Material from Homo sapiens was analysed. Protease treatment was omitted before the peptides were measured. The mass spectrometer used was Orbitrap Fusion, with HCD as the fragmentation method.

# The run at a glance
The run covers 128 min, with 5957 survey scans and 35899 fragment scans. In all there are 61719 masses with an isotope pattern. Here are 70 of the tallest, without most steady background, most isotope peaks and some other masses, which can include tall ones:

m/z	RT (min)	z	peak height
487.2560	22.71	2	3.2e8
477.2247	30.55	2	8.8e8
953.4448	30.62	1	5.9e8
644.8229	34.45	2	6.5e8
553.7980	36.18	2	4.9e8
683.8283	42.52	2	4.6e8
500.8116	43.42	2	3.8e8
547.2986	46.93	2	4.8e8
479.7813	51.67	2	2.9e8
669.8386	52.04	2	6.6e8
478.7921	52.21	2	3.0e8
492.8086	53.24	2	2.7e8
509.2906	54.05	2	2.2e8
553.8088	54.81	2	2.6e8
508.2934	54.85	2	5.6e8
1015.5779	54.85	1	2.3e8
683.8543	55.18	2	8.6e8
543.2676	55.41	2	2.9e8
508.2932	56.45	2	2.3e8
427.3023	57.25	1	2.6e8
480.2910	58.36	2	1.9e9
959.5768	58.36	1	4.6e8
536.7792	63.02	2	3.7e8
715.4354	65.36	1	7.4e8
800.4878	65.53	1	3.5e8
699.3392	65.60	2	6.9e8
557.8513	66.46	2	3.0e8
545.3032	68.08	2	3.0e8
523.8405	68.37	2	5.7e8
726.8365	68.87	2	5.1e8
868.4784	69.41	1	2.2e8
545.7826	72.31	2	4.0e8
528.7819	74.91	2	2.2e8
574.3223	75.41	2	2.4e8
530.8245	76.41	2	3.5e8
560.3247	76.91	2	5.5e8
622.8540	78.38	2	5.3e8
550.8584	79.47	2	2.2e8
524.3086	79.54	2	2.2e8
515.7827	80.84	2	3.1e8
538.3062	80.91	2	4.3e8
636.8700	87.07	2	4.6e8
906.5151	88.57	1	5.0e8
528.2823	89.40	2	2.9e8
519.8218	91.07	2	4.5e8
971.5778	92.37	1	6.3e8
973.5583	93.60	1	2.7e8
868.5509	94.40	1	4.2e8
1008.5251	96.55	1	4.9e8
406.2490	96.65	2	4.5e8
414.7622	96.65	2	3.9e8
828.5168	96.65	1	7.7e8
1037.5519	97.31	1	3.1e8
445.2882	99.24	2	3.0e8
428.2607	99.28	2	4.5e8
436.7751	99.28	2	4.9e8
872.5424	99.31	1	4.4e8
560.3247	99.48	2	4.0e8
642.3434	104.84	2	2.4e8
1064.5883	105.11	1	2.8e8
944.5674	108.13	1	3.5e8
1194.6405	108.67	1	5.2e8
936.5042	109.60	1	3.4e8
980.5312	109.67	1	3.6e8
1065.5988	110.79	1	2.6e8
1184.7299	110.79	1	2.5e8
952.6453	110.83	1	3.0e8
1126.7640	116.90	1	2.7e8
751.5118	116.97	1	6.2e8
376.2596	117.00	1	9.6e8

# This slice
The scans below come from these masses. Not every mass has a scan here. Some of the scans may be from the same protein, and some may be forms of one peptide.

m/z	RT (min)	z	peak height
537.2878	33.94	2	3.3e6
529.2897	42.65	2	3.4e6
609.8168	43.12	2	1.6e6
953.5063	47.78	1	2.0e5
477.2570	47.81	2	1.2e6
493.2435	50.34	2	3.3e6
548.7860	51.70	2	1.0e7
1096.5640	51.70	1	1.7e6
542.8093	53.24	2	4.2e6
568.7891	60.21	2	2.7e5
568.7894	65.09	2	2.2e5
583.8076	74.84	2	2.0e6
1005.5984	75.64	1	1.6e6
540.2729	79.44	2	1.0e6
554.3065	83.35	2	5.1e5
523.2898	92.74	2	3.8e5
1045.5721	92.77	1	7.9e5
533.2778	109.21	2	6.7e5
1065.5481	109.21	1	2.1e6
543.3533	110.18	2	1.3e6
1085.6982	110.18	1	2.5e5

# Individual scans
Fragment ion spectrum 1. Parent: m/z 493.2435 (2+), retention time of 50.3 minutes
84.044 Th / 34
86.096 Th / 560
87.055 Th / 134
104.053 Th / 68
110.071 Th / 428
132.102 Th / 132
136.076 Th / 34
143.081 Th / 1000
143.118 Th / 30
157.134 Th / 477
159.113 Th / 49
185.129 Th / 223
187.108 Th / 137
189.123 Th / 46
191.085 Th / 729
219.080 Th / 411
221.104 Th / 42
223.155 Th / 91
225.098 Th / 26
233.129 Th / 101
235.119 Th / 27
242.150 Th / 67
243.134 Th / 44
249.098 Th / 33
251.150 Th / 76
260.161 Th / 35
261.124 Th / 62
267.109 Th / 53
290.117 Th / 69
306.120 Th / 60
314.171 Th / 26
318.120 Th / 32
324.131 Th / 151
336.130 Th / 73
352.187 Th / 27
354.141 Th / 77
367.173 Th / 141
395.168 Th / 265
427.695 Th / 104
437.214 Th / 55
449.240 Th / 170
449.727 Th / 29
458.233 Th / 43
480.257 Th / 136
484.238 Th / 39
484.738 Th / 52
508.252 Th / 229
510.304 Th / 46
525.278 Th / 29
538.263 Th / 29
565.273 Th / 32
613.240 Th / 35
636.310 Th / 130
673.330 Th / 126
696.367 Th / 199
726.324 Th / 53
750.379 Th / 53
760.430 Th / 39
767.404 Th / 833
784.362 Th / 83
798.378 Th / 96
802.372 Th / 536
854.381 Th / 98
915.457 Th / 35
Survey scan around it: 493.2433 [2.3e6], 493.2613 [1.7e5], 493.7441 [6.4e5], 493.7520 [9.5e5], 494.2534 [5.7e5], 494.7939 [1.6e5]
Annotated peaks: y1 +L 132.102 | y2 +Q 260.161 | y4 +HI 510.304 | y6 +GE 696.367 | y7 +A 767.404 | y8^2 +M 449.727 | b2 +SM 219.080 | b3 +A 290.117 | b6 +GEH 613.240 | b7 +I 726.324 | b8 +Q 854.381 | b8^2 427.695 | y2-H2O 242.150 | y2-NH3 243.134 | y7-NH3 750.379 | a2 191.085 | precursor-H2O^2 484.238 | internal HI-CO 223.155 | internal EH-H2O 249.098 | internal HI 251.150 | internal EH 267.109 | internal GEH-H2O 306.120 | internal GEH 324.131 | internal AGEH 395.168 | internal GEHI 437.214 | internal EHIQ 508.252 | imm(E-H2O) 84.044 | imm(L/I) 86.096 | imm(M) 104.053 | imm(H) 110.071
Interpretation: SMAGEHIQL [99%]
Probably mixed in: ALESHPYGL (2+), giving b2 185.129 | y2 189.123 | b3 314.171 | y3 352.187 | y4 449.240 | b5 538.263 | y6 673.330 | b7 798.378 | y7 802.372 | y8 915.457

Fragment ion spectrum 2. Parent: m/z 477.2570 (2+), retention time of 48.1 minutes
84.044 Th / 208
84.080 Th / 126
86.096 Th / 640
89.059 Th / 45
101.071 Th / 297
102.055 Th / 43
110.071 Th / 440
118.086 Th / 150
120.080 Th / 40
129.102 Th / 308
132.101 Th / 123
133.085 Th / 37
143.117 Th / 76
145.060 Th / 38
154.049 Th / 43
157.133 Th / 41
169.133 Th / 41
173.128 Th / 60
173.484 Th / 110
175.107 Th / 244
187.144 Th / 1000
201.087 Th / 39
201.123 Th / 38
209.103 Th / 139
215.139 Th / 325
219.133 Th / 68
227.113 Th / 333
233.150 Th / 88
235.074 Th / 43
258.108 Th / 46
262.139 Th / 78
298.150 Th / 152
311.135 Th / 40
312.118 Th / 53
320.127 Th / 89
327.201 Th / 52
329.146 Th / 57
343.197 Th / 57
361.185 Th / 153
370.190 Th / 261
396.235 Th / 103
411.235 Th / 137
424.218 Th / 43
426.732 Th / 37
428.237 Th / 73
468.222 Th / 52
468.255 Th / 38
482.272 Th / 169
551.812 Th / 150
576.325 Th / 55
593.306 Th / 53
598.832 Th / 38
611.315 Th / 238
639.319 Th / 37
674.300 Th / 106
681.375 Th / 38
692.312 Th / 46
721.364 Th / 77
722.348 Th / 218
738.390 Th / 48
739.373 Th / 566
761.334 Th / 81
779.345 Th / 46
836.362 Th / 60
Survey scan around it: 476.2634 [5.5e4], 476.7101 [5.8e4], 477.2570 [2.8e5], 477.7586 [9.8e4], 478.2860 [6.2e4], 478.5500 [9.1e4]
Annotated peaks: y2 +HA 227.113 | y3 +A 298.150 | y4 +L 411.235 | y5 +A 482.272 | y6 +E 611.315 | y7 +Q 739.373 | y7^2 370.190 | y8^2 +L 426.732 | b2 +TL 215.139 | b3 +Q 343.197 | y2-H2O 209.103 | y6-H2O 593.306 | y7-H2O 721.364 | y7-NH3 722.348 | y7-H2O^2 361.185 | b8-NH3^2 424.218 | a2 187.144 | precursor-H2O^2 468.255 | internal EA 201.087 | internal QE 258.108 | internal QEA-H2O 311.135 | internal QEA 329.146 | imm(E-H2O) 84.044 | imm(L/I) 86.096 | imm(Q) 101.071 | imm(E) 102.055 | imm(H) 110.071
Interpretation: TLQEALAHA [99%]

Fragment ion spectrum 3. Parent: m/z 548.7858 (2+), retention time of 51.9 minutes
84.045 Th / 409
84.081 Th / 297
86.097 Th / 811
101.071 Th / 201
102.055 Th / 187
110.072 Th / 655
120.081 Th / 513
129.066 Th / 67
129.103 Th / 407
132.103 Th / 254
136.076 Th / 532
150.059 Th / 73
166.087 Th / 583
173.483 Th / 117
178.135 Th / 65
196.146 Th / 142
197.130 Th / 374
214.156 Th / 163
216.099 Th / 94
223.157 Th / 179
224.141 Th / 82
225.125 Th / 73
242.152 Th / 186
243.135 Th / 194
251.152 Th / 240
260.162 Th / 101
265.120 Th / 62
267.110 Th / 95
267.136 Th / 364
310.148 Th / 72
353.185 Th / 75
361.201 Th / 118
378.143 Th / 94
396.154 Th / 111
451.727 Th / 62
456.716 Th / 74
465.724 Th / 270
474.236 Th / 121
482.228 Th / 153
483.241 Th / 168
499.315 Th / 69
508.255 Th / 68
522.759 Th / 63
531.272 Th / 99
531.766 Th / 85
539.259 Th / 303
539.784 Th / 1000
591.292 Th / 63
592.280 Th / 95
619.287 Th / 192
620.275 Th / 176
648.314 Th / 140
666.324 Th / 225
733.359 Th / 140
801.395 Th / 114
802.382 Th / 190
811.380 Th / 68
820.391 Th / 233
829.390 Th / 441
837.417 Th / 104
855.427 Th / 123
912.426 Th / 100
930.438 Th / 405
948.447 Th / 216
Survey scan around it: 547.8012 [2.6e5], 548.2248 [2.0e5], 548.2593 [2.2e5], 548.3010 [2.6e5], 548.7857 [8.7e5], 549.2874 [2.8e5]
Annotated peaks: y1 +L 132.103 | y2 +Q 260.162 | y7 855.427 | b2 +QL 242.152 | b7 837.417 | b8^2 +Q 483.241 | y2-NH3 243.135 | b2-H2O 224.141 | b2-NH3 225.125 | b3-H2O 353.185 | b4-H2O 482.228 | b5-H2O 619.287 | b5-NH3 620.275 | b5-H2O^2 310.148 | b6-NH3 733.359 | b7-NH3 820.391 | b8-NH3 948.447 | b8-H2O^2 474.236 | a1 101.071 | a2 214.156 | precursor-H2O^2 539.784 | internal SQ 216.099 | internal HL-CO 223.157 | internal HL 251.152 | internal EH 267.110 | internal EEH-H2O 378.143 | internal EEH 396.154 | imm(E-H2O) 84.045 | imm(L/I) 86.097 | imm(E) 102.055 | imm(H) 110.072
Interpretation: QLEEHLSQL [90%]

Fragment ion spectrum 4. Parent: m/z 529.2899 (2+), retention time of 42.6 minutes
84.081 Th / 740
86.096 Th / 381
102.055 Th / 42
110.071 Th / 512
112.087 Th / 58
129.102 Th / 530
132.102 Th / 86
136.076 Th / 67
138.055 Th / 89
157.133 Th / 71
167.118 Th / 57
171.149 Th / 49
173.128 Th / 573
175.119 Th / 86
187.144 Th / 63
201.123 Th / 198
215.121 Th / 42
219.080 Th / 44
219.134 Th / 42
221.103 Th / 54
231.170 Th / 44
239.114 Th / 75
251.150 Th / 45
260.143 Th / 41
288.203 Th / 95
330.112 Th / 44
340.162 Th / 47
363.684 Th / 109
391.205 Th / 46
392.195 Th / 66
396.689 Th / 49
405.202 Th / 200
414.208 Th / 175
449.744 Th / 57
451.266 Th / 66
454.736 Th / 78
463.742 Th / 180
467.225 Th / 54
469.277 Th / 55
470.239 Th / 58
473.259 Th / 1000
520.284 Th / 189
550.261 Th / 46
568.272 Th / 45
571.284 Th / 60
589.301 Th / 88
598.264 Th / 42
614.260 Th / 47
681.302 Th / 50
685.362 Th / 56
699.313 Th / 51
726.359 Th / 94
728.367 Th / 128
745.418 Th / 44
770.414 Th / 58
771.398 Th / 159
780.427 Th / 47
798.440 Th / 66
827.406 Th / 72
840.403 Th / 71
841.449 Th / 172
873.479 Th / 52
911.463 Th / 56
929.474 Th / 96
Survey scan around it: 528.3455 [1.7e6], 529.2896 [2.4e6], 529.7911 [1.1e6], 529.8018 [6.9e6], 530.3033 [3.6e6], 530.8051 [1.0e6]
Annotated peaks: y1 +L 132.102 | y2 +V 231.170 | y4 +HT 469.277 | y7 +SEI 798.440 | y8 +M 929.474 | b2 +KM 260.143 | b5 +SEI 589.301 | b6 +H 726.359 | b6^2 363.684 | b7 +T 827.406 | b7^2 414.208 | b8^2 +V 463.742 | y4-H2O 451.266 | y7-H2O 780.427 | y8-H2O 911.463 | b7-H2O^2 405.202 | b8-H2O^2 454.736 | precursor-H2O^2 520.284 | internal SEIH 467.225 | imm(K-NH3) 84.081 | imm(L/I) 86.096 | imm(E) 102.055 | imm(H) 110.071
Interpretation: KMSEIHTVL [99%]

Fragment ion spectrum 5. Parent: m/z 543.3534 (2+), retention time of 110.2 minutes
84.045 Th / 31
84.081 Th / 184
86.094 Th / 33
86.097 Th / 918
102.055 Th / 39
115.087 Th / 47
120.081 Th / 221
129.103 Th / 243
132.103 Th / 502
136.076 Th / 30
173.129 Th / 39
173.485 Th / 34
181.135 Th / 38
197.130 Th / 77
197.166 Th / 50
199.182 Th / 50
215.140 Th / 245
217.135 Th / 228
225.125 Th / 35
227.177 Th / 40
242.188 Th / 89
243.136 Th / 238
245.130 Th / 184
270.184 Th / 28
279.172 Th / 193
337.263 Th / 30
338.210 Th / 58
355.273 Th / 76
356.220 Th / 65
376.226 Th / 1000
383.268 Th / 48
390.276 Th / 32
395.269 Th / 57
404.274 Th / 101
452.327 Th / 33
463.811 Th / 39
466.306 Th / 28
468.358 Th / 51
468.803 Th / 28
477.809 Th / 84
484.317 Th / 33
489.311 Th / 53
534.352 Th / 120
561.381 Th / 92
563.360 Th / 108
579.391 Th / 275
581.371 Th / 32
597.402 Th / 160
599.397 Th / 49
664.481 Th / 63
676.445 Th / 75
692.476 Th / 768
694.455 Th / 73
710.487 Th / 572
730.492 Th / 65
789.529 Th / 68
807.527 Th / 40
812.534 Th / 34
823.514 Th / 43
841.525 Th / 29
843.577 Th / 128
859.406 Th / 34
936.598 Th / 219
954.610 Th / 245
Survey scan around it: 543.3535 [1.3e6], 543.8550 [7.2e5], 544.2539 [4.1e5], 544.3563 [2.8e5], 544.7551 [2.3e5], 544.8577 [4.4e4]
Annotated peaks: y1 +L 132.103 | y2 +F 279.172 | y3 +P 376.226 | y4 +I 489.311 | y6 +KL 730.492 | y7 +L 843.577 | b2 +EL 243.136 | b3 +L 356.220 | b4 +K 484.317 | b5 +L 597.402 | b6 +I 710.487 | b7^2 +P 404.274 | b8 +F 954.610 | b8^2 477.809 | b2-H2O 225.125 | b3-H2O 338.210 | b4-H2O 466.306 | b5-H2O 579.391 | b6-H2O 692.476 | b7-H2O 789.529 | b7-H2O^2 395.269 | b8-H2O 936.598 | b8-H2O^2 468.803 | a1 102.055 | a2 215.140 | precursor-H2O^2 534.352 | internal LL-CO 199.182 | internal PF-CO 217.135 | internal LL 227.177 | internal LK 242.188 | internal PF 245.130 | internal LLK 355.273 | internal KLIP 452.327 | internal LLKL 468.358 | imm(E-H2O) 84.045 | imm(K-NH3) 84.081 | imm(L/I) 86.097 | imm(F) 120.081
Interpretation: ELLKLIPFL [99%]

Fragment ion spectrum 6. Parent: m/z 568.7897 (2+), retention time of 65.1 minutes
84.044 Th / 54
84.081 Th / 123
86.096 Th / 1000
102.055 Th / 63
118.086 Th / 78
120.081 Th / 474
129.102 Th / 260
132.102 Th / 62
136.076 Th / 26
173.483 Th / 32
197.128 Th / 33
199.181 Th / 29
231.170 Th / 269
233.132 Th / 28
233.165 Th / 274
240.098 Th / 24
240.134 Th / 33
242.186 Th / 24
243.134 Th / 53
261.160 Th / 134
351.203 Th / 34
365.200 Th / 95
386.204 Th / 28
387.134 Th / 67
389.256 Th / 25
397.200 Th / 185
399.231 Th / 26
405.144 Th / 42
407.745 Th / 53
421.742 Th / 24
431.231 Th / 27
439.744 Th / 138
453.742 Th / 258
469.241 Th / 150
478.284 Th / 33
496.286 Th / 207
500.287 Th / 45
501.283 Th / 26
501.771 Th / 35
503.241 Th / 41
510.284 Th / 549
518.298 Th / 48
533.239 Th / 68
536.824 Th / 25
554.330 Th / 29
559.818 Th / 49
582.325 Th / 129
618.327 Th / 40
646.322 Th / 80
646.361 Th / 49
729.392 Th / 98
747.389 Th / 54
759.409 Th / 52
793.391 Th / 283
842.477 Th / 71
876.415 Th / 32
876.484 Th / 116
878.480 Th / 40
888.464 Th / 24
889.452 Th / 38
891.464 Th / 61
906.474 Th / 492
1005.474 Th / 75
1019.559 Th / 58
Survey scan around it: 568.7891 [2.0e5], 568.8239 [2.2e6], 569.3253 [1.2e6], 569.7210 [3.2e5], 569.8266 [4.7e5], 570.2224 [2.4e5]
Annotated peaks: y1 +I 132.102 | b2 +KL 242.186 | b6 729.392 | b6^2 365.200 | b8 +M[Oxidation]E 1005.474 | b8^2 503.241 | y2-H2O 243.134 | imm(E-H2O) 84.044 | imm(K-NH3) 84.081 | imm(L/I) 86.096 | imm(E) 102.055
Interpretation: KLMELNM[Oxidation]EI [55%]; else another sequence or form [45%]
Probably mixed in: FLKEQM[Oxidation]ILV (2+), giving y1 118.086 | y2 231.170 | b2 261.160 | b3 389.256 | b4 518.298 | b6 793.391 | y7 876.484 | b7 906.474 | b8 1019.559

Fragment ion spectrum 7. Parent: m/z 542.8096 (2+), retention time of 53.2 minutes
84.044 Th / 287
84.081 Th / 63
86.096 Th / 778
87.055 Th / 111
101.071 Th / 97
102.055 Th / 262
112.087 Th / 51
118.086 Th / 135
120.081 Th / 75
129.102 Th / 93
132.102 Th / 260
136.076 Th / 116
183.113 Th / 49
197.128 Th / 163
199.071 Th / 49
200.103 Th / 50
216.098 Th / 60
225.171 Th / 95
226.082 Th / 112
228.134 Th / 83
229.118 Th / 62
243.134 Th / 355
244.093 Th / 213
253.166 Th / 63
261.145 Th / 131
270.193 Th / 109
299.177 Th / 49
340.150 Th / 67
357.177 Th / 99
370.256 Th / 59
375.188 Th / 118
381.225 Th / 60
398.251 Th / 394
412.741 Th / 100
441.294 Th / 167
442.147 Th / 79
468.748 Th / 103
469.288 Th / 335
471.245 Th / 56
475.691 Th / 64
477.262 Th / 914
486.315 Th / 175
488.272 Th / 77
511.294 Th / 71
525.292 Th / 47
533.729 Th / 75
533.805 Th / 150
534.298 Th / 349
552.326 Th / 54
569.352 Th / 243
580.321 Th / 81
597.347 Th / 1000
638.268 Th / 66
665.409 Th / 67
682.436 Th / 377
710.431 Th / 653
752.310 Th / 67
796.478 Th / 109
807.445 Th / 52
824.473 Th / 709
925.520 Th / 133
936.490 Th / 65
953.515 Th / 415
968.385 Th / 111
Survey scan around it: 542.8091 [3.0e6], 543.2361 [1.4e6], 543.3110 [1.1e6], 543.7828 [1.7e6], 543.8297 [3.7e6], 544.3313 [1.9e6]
Annotated peaks: y1 +L 132.102 | y2 +E 261.145 | y3 +N 375.188 | y4 +L 488.272 | b2 +RL 270.193 | b3 +Q 398.251 | b4 +A 469.288 | b5 +Q 597.347 | b5^2 299.177 | b6 +L 710.431 | b7 +N 824.473 | b7^2 412.741 | b8 +E 953.515 | b8^2 477.262 | y2-H2O 243.134 | y3-H2O 357.177 | y4-NH3 471.245 | b2-NH3 253.166 | b3-NH3 381.225 | b5-NH3 580.321 | b7-NH3 807.445 | b8-NH3 936.490 | b8-NH3^2 468.748 | a3 370.256 | a4 441.294 | a5 569.352 | a6 682.436 | a7 796.478 | a8 925.520 | precursor-H2O^2 533.805 | precursor-NH3^2 534.298 | internal QA 200.103 | internal NE-CO 216.098 | internal NE-H2O 226.082 | internal LN 228.134 | internal NE 244.093 | imm(E-H2O) 84.044 | imm(L/I) 86.096 | imm(N) 87.055 | imm(Q) 101.071 | imm(E) 102.055 | imm(R-NH3) 112.087
Interpretation: RLQAQLNEL [99%]
Probably mixed in: YMM[Oxidation]PVNSEV (2+), giving y1 118.086 | b3 442.147 | b5 638.268 | b6 752.310 | b8 968.385

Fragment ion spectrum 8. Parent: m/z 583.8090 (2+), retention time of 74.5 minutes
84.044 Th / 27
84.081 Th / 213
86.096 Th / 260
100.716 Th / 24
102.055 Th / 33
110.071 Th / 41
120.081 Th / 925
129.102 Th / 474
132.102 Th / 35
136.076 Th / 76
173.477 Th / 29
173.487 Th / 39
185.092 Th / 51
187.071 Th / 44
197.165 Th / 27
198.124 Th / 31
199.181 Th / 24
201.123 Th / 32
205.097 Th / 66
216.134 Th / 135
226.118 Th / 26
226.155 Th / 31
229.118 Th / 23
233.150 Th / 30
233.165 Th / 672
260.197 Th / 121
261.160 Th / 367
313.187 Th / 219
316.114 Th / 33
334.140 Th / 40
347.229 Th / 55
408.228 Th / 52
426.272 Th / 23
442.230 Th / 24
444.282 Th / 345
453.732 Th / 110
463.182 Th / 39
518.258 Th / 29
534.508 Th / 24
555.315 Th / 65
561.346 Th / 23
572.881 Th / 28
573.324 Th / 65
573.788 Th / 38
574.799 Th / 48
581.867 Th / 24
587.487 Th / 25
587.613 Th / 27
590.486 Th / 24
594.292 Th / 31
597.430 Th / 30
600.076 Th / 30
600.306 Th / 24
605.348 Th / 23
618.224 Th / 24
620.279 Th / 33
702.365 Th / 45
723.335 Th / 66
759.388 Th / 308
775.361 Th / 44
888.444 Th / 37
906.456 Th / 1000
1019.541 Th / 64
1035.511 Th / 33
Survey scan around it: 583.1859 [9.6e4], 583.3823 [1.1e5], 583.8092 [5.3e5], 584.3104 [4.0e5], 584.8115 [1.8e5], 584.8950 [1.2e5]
Annotated peaks: y1 +L 132.102 | y2 +K 260.197 | y3 +S 347.229 | y4 +P 444.282 | y5 +E 573.324 | y6 +E 702.365 | y7 +G 759.388 | y8 +F 906.456 | y8^2 453.732 | y9 +L 1019.541 | b2 +FL 261.160 | b3 +F 408.228 | b5 +GE 594.292 | b6 +E 723.335 | b9 +PSK 1035.511 | b9^2 518.258 | y4-H2O 426.272 | y5-H2O 555.315 | y8-H2O 888.444 | a2 233.165 | precursor-H2O^2 574.799 | internal PS 185.092 | internal GE 187.071 | internal SK-H2O 198.124 | internal FG 205.097 | internal SK 216.134 | internal PSK 313.187 | internal GEE 316.114 | internal FGE 334.140 | internal EPSK 442.230 | internal FGEE 463.182 | imm(E-H2O) 84.044 | imm(K-NH3) 84.081 | imm(L/I) 86.096 | imm(E) 102.055 | imm(F) 120.081
Interpretation: FLFGEEPSKL [99%]

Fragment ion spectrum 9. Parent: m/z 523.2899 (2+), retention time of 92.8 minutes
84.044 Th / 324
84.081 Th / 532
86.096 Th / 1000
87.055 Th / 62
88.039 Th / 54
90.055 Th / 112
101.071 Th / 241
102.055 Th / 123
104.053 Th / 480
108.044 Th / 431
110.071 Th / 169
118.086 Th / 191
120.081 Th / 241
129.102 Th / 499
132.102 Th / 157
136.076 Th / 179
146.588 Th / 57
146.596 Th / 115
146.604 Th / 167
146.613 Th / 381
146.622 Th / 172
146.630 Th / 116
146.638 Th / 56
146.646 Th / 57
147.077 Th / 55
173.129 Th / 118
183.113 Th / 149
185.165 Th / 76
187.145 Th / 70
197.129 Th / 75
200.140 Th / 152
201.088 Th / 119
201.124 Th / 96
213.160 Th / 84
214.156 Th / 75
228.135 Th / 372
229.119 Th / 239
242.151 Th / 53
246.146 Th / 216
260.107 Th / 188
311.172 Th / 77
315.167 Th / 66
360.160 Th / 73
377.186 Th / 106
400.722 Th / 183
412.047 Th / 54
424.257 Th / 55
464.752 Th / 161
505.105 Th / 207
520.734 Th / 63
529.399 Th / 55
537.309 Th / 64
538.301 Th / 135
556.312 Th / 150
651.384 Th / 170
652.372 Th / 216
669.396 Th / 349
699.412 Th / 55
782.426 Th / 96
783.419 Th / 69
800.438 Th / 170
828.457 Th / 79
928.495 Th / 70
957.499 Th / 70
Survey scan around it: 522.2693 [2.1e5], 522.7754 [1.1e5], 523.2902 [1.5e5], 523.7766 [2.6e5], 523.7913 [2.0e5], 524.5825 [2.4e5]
Annotated peaks: y1 +V 118.086 | y2 +Q 246.146 | y3 +M 377.186 | b2 +QL 242.151 | b5 +SIN 556.312 | b6 +I 669.396 | b7 +M 800.438 | b8 +Q 928.495 | y2-H2O 228.135 | y2-NH3 229.119 | y3-NH3 360.160 | b3-H2O 311.172 | b4-H2O 424.257 | b5-H2O 538.301 | b6-H2O 651.384 | b6-NH3 652.372 | b7-H2O 782.426 | a1 101.071 | a2 214.156 | internal SIN 315.167 | imm(Q-NH3) 84.044 | imm(L/I) 86.096 | imm(N) 87.055 | imm(M) 104.053
Interpretation: QLSINIMQV [99%]

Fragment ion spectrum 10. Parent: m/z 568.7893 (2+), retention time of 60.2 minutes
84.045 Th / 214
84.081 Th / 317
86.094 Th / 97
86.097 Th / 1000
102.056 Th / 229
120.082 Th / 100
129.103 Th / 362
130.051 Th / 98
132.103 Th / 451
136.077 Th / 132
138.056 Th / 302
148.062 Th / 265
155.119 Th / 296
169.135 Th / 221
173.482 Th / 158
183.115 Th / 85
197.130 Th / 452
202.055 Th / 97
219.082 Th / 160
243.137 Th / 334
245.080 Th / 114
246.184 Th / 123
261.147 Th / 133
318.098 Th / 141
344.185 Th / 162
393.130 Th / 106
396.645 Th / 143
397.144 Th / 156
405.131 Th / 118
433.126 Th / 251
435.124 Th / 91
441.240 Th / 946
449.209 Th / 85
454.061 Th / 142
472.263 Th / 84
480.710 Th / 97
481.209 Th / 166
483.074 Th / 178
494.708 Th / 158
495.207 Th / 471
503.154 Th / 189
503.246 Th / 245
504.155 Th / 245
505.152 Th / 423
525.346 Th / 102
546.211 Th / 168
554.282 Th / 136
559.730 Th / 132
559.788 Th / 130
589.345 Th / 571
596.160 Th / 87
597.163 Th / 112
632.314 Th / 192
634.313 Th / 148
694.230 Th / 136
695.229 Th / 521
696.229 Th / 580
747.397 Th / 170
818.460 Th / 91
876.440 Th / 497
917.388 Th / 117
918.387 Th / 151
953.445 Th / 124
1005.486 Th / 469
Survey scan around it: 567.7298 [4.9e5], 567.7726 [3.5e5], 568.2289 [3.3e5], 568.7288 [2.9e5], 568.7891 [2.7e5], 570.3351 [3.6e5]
Annotated peaks: y1 +I 132.103 | y2 +E 261.147 | b5 634.313 | b6 +I 747.397 | b7 +E 876.440 | b8 +E 1005.486 | b8^2 503.246 | y2-H2O 243.137 | precursor-H2O^2 559.788 | internal MNM[Oxidation] 393.130 | imm(E-H2O) 84.045 | imm(K-NH3) 84.081 | imm(L/I) 86.097 | imm(E) 102.056
Interpretation: KIMNM[Oxidation]IEEI [95%]

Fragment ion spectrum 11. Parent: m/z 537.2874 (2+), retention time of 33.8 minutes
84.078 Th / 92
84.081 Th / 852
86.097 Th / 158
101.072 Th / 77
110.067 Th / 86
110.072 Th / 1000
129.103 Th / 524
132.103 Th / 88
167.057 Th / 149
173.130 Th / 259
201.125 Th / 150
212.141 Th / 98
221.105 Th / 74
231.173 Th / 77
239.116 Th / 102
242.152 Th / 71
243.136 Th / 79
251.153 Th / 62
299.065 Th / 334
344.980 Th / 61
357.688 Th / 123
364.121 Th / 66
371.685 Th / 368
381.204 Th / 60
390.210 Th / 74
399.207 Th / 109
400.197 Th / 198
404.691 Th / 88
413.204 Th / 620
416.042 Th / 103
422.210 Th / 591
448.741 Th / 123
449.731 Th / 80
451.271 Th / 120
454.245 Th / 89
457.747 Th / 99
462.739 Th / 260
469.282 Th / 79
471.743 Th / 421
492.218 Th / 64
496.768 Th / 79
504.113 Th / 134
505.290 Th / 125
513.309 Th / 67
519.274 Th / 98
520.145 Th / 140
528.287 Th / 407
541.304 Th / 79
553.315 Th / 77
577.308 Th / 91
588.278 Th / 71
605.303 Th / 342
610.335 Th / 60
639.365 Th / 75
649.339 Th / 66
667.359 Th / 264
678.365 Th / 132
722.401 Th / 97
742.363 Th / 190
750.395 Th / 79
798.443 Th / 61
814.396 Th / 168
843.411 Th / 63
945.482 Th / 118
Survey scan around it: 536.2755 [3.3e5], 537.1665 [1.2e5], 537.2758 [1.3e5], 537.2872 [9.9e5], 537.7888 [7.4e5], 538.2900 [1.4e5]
Relative to scan 4, this peptide measures about 16.00 Da heavier. The peaks in common include that scan's y1, y2, y4 and y7. Shifted by that mass, divided by the ion's charge: scan 4's b5 to 605.303, b6 to 742.363, b6^2 to 371.685, b7 to 843.411, b7^2 to 422.210.
Annotated peaks: y1 +L 132.103 | y2 +V 231.173 | y4 +HT 469.282 | y7 +SEI 798.443 | y8 +M[Oxidation] 945.482 | b4 492.218 | b5 +I 605.303 | b6 +H 742.363 | b6^2 371.685 | b7 +T 843.411 | b7^2 422.210 | b8^2 +V 471.743 | y4-H2O 451.271 | b2-CH4SO 212.141 | b5-CH4SO 541.304 | b5-NH3 588.278 | b6-CH4SO 678.365 | b7-H2O^2 413.204 | b8-H2O^2 462.739 | a5 577.308 | precursor-CH4SO^2 505.290 | precursor-H2O^2 528.287 | internal TV-CO 173.130 | internal TV 201.125 | internal HT-H2O 221.105 | internal HT 239.116 | internal EI 243.136 | internal IH 251.153 | internal M[Oxidation]SE 364.121 | imm(K-NH3) 84.081 | imm(L/I) 86.097 | imm(H) 110.072
Interpretation: KM[Oxidation]SEIHTVL [99%]
Probably mixed in: RPAEVGGM[Oxidation]QL (2+), giving b4 454.245 | b5 553.315 | b6 610.335 | b7 667.359 | b8 814.396

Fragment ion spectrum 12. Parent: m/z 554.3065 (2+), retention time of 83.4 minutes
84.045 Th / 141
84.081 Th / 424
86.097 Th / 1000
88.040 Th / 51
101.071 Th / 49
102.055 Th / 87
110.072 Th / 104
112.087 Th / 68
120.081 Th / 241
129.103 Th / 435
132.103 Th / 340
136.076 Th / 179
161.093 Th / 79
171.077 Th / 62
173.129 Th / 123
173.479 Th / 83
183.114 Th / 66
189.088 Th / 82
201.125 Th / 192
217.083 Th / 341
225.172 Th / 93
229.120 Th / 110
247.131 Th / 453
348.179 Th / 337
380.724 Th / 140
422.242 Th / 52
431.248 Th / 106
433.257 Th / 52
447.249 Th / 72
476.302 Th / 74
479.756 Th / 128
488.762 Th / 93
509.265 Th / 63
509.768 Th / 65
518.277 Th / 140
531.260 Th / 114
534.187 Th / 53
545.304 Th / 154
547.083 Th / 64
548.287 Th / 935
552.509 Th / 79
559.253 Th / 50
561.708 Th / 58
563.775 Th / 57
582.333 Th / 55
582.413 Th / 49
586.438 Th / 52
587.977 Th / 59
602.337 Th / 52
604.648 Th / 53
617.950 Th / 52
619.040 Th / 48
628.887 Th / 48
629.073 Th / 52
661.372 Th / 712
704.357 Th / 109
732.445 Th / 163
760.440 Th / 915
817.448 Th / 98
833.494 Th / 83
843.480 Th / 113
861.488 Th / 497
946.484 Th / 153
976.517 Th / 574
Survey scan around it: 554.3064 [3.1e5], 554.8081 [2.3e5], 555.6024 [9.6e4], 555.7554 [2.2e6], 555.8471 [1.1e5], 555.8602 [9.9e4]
Annotated peaks: y1 +L 132.103 | y2 +D 247.131 | y3 +T 348.179 | y4 +V 447.249 | b3 +RLY 433.257 | b4 +D 548.287 | b5 +I 661.372 | b6 +V 760.440 | b6^2 380.724 | b7 +T 861.488 | b7^2 431.248 | b8 +D 976.517 | b8^2 488.762 | y2-H2O 229.120 | b4-NH3 531.260 | b7-H2O 843.480 | b7-H2O^2 422.242 | b8-H2O^2 479.756 | a6 732.445 | a7 833.494 | precursor-H2O^2 545.304 | internal VT-CO 173.129 | internal VT-H2O 183.114 | internal TD-CO 189.088 | internal VT 201.125 | internal TD 217.083 | imm(L/I) 86.097 | imm(D) 88.040 | imm(R-NH3) 112.087 | imm(Y) 136.076
Interpretation: RLYDIVTDL [99%]

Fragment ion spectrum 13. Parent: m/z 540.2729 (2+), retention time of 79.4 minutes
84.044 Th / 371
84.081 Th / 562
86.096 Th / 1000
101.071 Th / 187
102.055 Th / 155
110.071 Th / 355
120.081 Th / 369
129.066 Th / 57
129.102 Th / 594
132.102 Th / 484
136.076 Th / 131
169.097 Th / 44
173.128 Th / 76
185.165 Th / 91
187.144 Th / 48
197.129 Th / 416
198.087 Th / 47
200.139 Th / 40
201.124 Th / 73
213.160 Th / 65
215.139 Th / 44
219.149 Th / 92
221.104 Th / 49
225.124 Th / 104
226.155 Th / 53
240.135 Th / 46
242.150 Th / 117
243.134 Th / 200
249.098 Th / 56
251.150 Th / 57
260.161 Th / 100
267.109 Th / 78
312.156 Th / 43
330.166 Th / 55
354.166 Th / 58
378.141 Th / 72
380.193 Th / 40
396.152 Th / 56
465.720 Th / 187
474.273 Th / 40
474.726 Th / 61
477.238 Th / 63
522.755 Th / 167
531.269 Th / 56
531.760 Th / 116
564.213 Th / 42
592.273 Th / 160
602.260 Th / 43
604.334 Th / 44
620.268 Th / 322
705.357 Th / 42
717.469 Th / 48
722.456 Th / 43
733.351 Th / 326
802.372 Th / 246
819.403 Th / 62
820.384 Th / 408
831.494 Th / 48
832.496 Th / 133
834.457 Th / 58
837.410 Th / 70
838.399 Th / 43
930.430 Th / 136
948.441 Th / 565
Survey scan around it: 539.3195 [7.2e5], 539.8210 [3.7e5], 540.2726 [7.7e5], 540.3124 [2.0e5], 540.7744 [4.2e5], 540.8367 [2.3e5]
Compared with scan 3, this peptide measures about 17.03 Da lighter. Shared peaks include scan 3's y1 and y2. Shifted by that mass, divided by the ion's charge: scan 3's b2 to 225.124, b7 to 820.384, b8^2 to 474.726.
Annotated peaks: y1 +L 132.102 | y2 +Q 260.161 | b2 +[Gln->pyro-Glu]-QL 225.124 | b3 +E 354.166 | b5 +EH 620.268 | b6 +L 733.351 | b7 +S 820.384 | b8 +Q 948.441 | b8^2 474.726 | y2-H2O 242.150 | y2-NH3 243.134 | y3-NH3 330.166 | y7-H2O 837.410 | y7-NH3 838.399 | b5-H2O 602.260 | b7-H2O 802.372 | b8-H2O 930.430 | b8-H2O^2 465.720 | a1 84.044 | a2 197.129 | a5 592.273 | a6 705.357 | precursor-H2O^2 531.269 | precursor-NH3^2 531.760 | internal LS-CO 173.128 | internal LS 201.124 | internal EH-H2O 249.098 | internal HL 251.150 | internal EH 267.109 | internal EEH-H2O 378.141 | internal EHL 380.193 | internal EEH 396.152 | imm(L/I) 86.096 | imm(Q) 101.071 | imm(E) 102.055 | imm(H) 110.071
Interpretation: [Gln->pyro-Glu]-QLEEHLSQL [99%]

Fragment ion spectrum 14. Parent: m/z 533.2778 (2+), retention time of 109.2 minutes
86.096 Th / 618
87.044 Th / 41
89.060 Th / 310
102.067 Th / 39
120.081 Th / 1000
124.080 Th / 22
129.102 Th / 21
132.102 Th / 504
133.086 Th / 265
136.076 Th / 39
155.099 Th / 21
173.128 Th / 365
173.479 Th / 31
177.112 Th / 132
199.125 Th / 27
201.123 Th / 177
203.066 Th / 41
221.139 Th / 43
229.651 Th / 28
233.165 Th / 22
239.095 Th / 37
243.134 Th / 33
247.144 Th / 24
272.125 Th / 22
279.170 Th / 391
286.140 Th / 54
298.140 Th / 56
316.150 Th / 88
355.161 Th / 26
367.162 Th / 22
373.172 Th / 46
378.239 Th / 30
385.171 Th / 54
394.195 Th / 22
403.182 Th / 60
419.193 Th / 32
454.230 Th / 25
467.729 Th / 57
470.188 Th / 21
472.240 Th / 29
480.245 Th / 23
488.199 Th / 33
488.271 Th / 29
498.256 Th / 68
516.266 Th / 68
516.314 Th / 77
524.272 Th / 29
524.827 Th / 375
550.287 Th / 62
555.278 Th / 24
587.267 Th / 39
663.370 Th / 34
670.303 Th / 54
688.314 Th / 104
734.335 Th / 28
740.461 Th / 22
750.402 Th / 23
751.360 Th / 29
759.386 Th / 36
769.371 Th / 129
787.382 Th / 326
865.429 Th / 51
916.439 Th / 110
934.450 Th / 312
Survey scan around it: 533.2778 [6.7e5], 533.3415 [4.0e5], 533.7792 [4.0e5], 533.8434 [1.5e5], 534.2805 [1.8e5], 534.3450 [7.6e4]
Annotated peaks: y1 +L 132.102 | y2 +F 279.170 | y3 +V 378.239 | y5 +GD 550.287 | y6 +L 663.370 | y7 +S 750.402 | y8 +D 865.429 | b2 +SL 201.123 | b3 +D 316.150 | b4 +S 403.182 | b5 +L 516.266 | b7 +GD 688.314 | b8 +V 787.382 | b9 +F 934.450 | b3-H2O 298.140 | b4-H2O 385.171 | b5-H2O 498.256 | b6-H2O 555.278 | b7-H2O 670.303 | b8-H2O 769.371 | b9-H2O 916.439 | a2 173.128 | a5 488.271 | a8 759.386 | precursor-H2O^2 524.272 | internal DS 203.066 | internal VF 247.144 | internal GDV 272.125 | internal LGD 286.140 | internal DSLG 373.172 | internal GDVF 419.193 | imm(L/I) 86.096 | imm(F) 120.081
Interpretation: SLDSLGDVFL [99%]

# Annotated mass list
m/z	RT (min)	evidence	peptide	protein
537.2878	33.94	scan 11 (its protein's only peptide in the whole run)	KM[Oxidation]SEIHTVL	ARHGAP5 (rests on one peptide)
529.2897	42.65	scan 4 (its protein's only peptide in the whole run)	KMSEIHTVL	ARHGAP5 (rests on one peptide)
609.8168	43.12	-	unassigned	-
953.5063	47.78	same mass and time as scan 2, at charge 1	TLQEALAHA	NUMA1
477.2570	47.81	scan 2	TLQEALAHA	NUMA1
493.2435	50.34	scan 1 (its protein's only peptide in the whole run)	SMAGEHIQL	ALDH9A1 (rests on one peptide)
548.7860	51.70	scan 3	QLEEHLSQL	NUMA1
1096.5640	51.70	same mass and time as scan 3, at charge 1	QLEEHLSQL	NUMA1
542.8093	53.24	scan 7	RLQAQLNEL	NUMA1
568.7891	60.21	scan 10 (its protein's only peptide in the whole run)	KIMNM[Oxidation]IEEI	BAIAP2L1 (rests on one peptide)
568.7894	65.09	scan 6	KLMELNM[Oxidation]EI (uncertain)	-
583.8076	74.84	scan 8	FLFGEEPSKL	ANKLE2
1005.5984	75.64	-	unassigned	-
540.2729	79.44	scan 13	[Gln->pyro-Glu]-QLEEHLSQL	NUMA1
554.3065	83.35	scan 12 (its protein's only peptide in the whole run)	RLYDIVTDL	D2HGDH (rests on one peptide)
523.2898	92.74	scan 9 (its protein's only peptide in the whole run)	QLSINIMQV	EXOC2 (rests on one peptide)
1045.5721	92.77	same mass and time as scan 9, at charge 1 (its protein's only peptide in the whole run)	QLSINIMQV	EXOC2 (rests on one peptide)
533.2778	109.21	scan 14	SLDSLGDVFL	NUMA1
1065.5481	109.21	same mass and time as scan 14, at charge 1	SLDSLGDVFL	NUMA1
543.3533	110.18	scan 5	ELLKLIPFL	CTDSPL2
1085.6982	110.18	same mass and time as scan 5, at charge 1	ELLKLIPFL	CTDSPL2

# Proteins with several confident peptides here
- Scans 2, 3, 7, 13 and 14: 4 peptides of Nuclear mitotic apparatus protein 1 (NUMA1, Q14980). These scans cover residues 389-397, 1047-1055, 1588-1596 and 1789-1798 of its 2115 residues.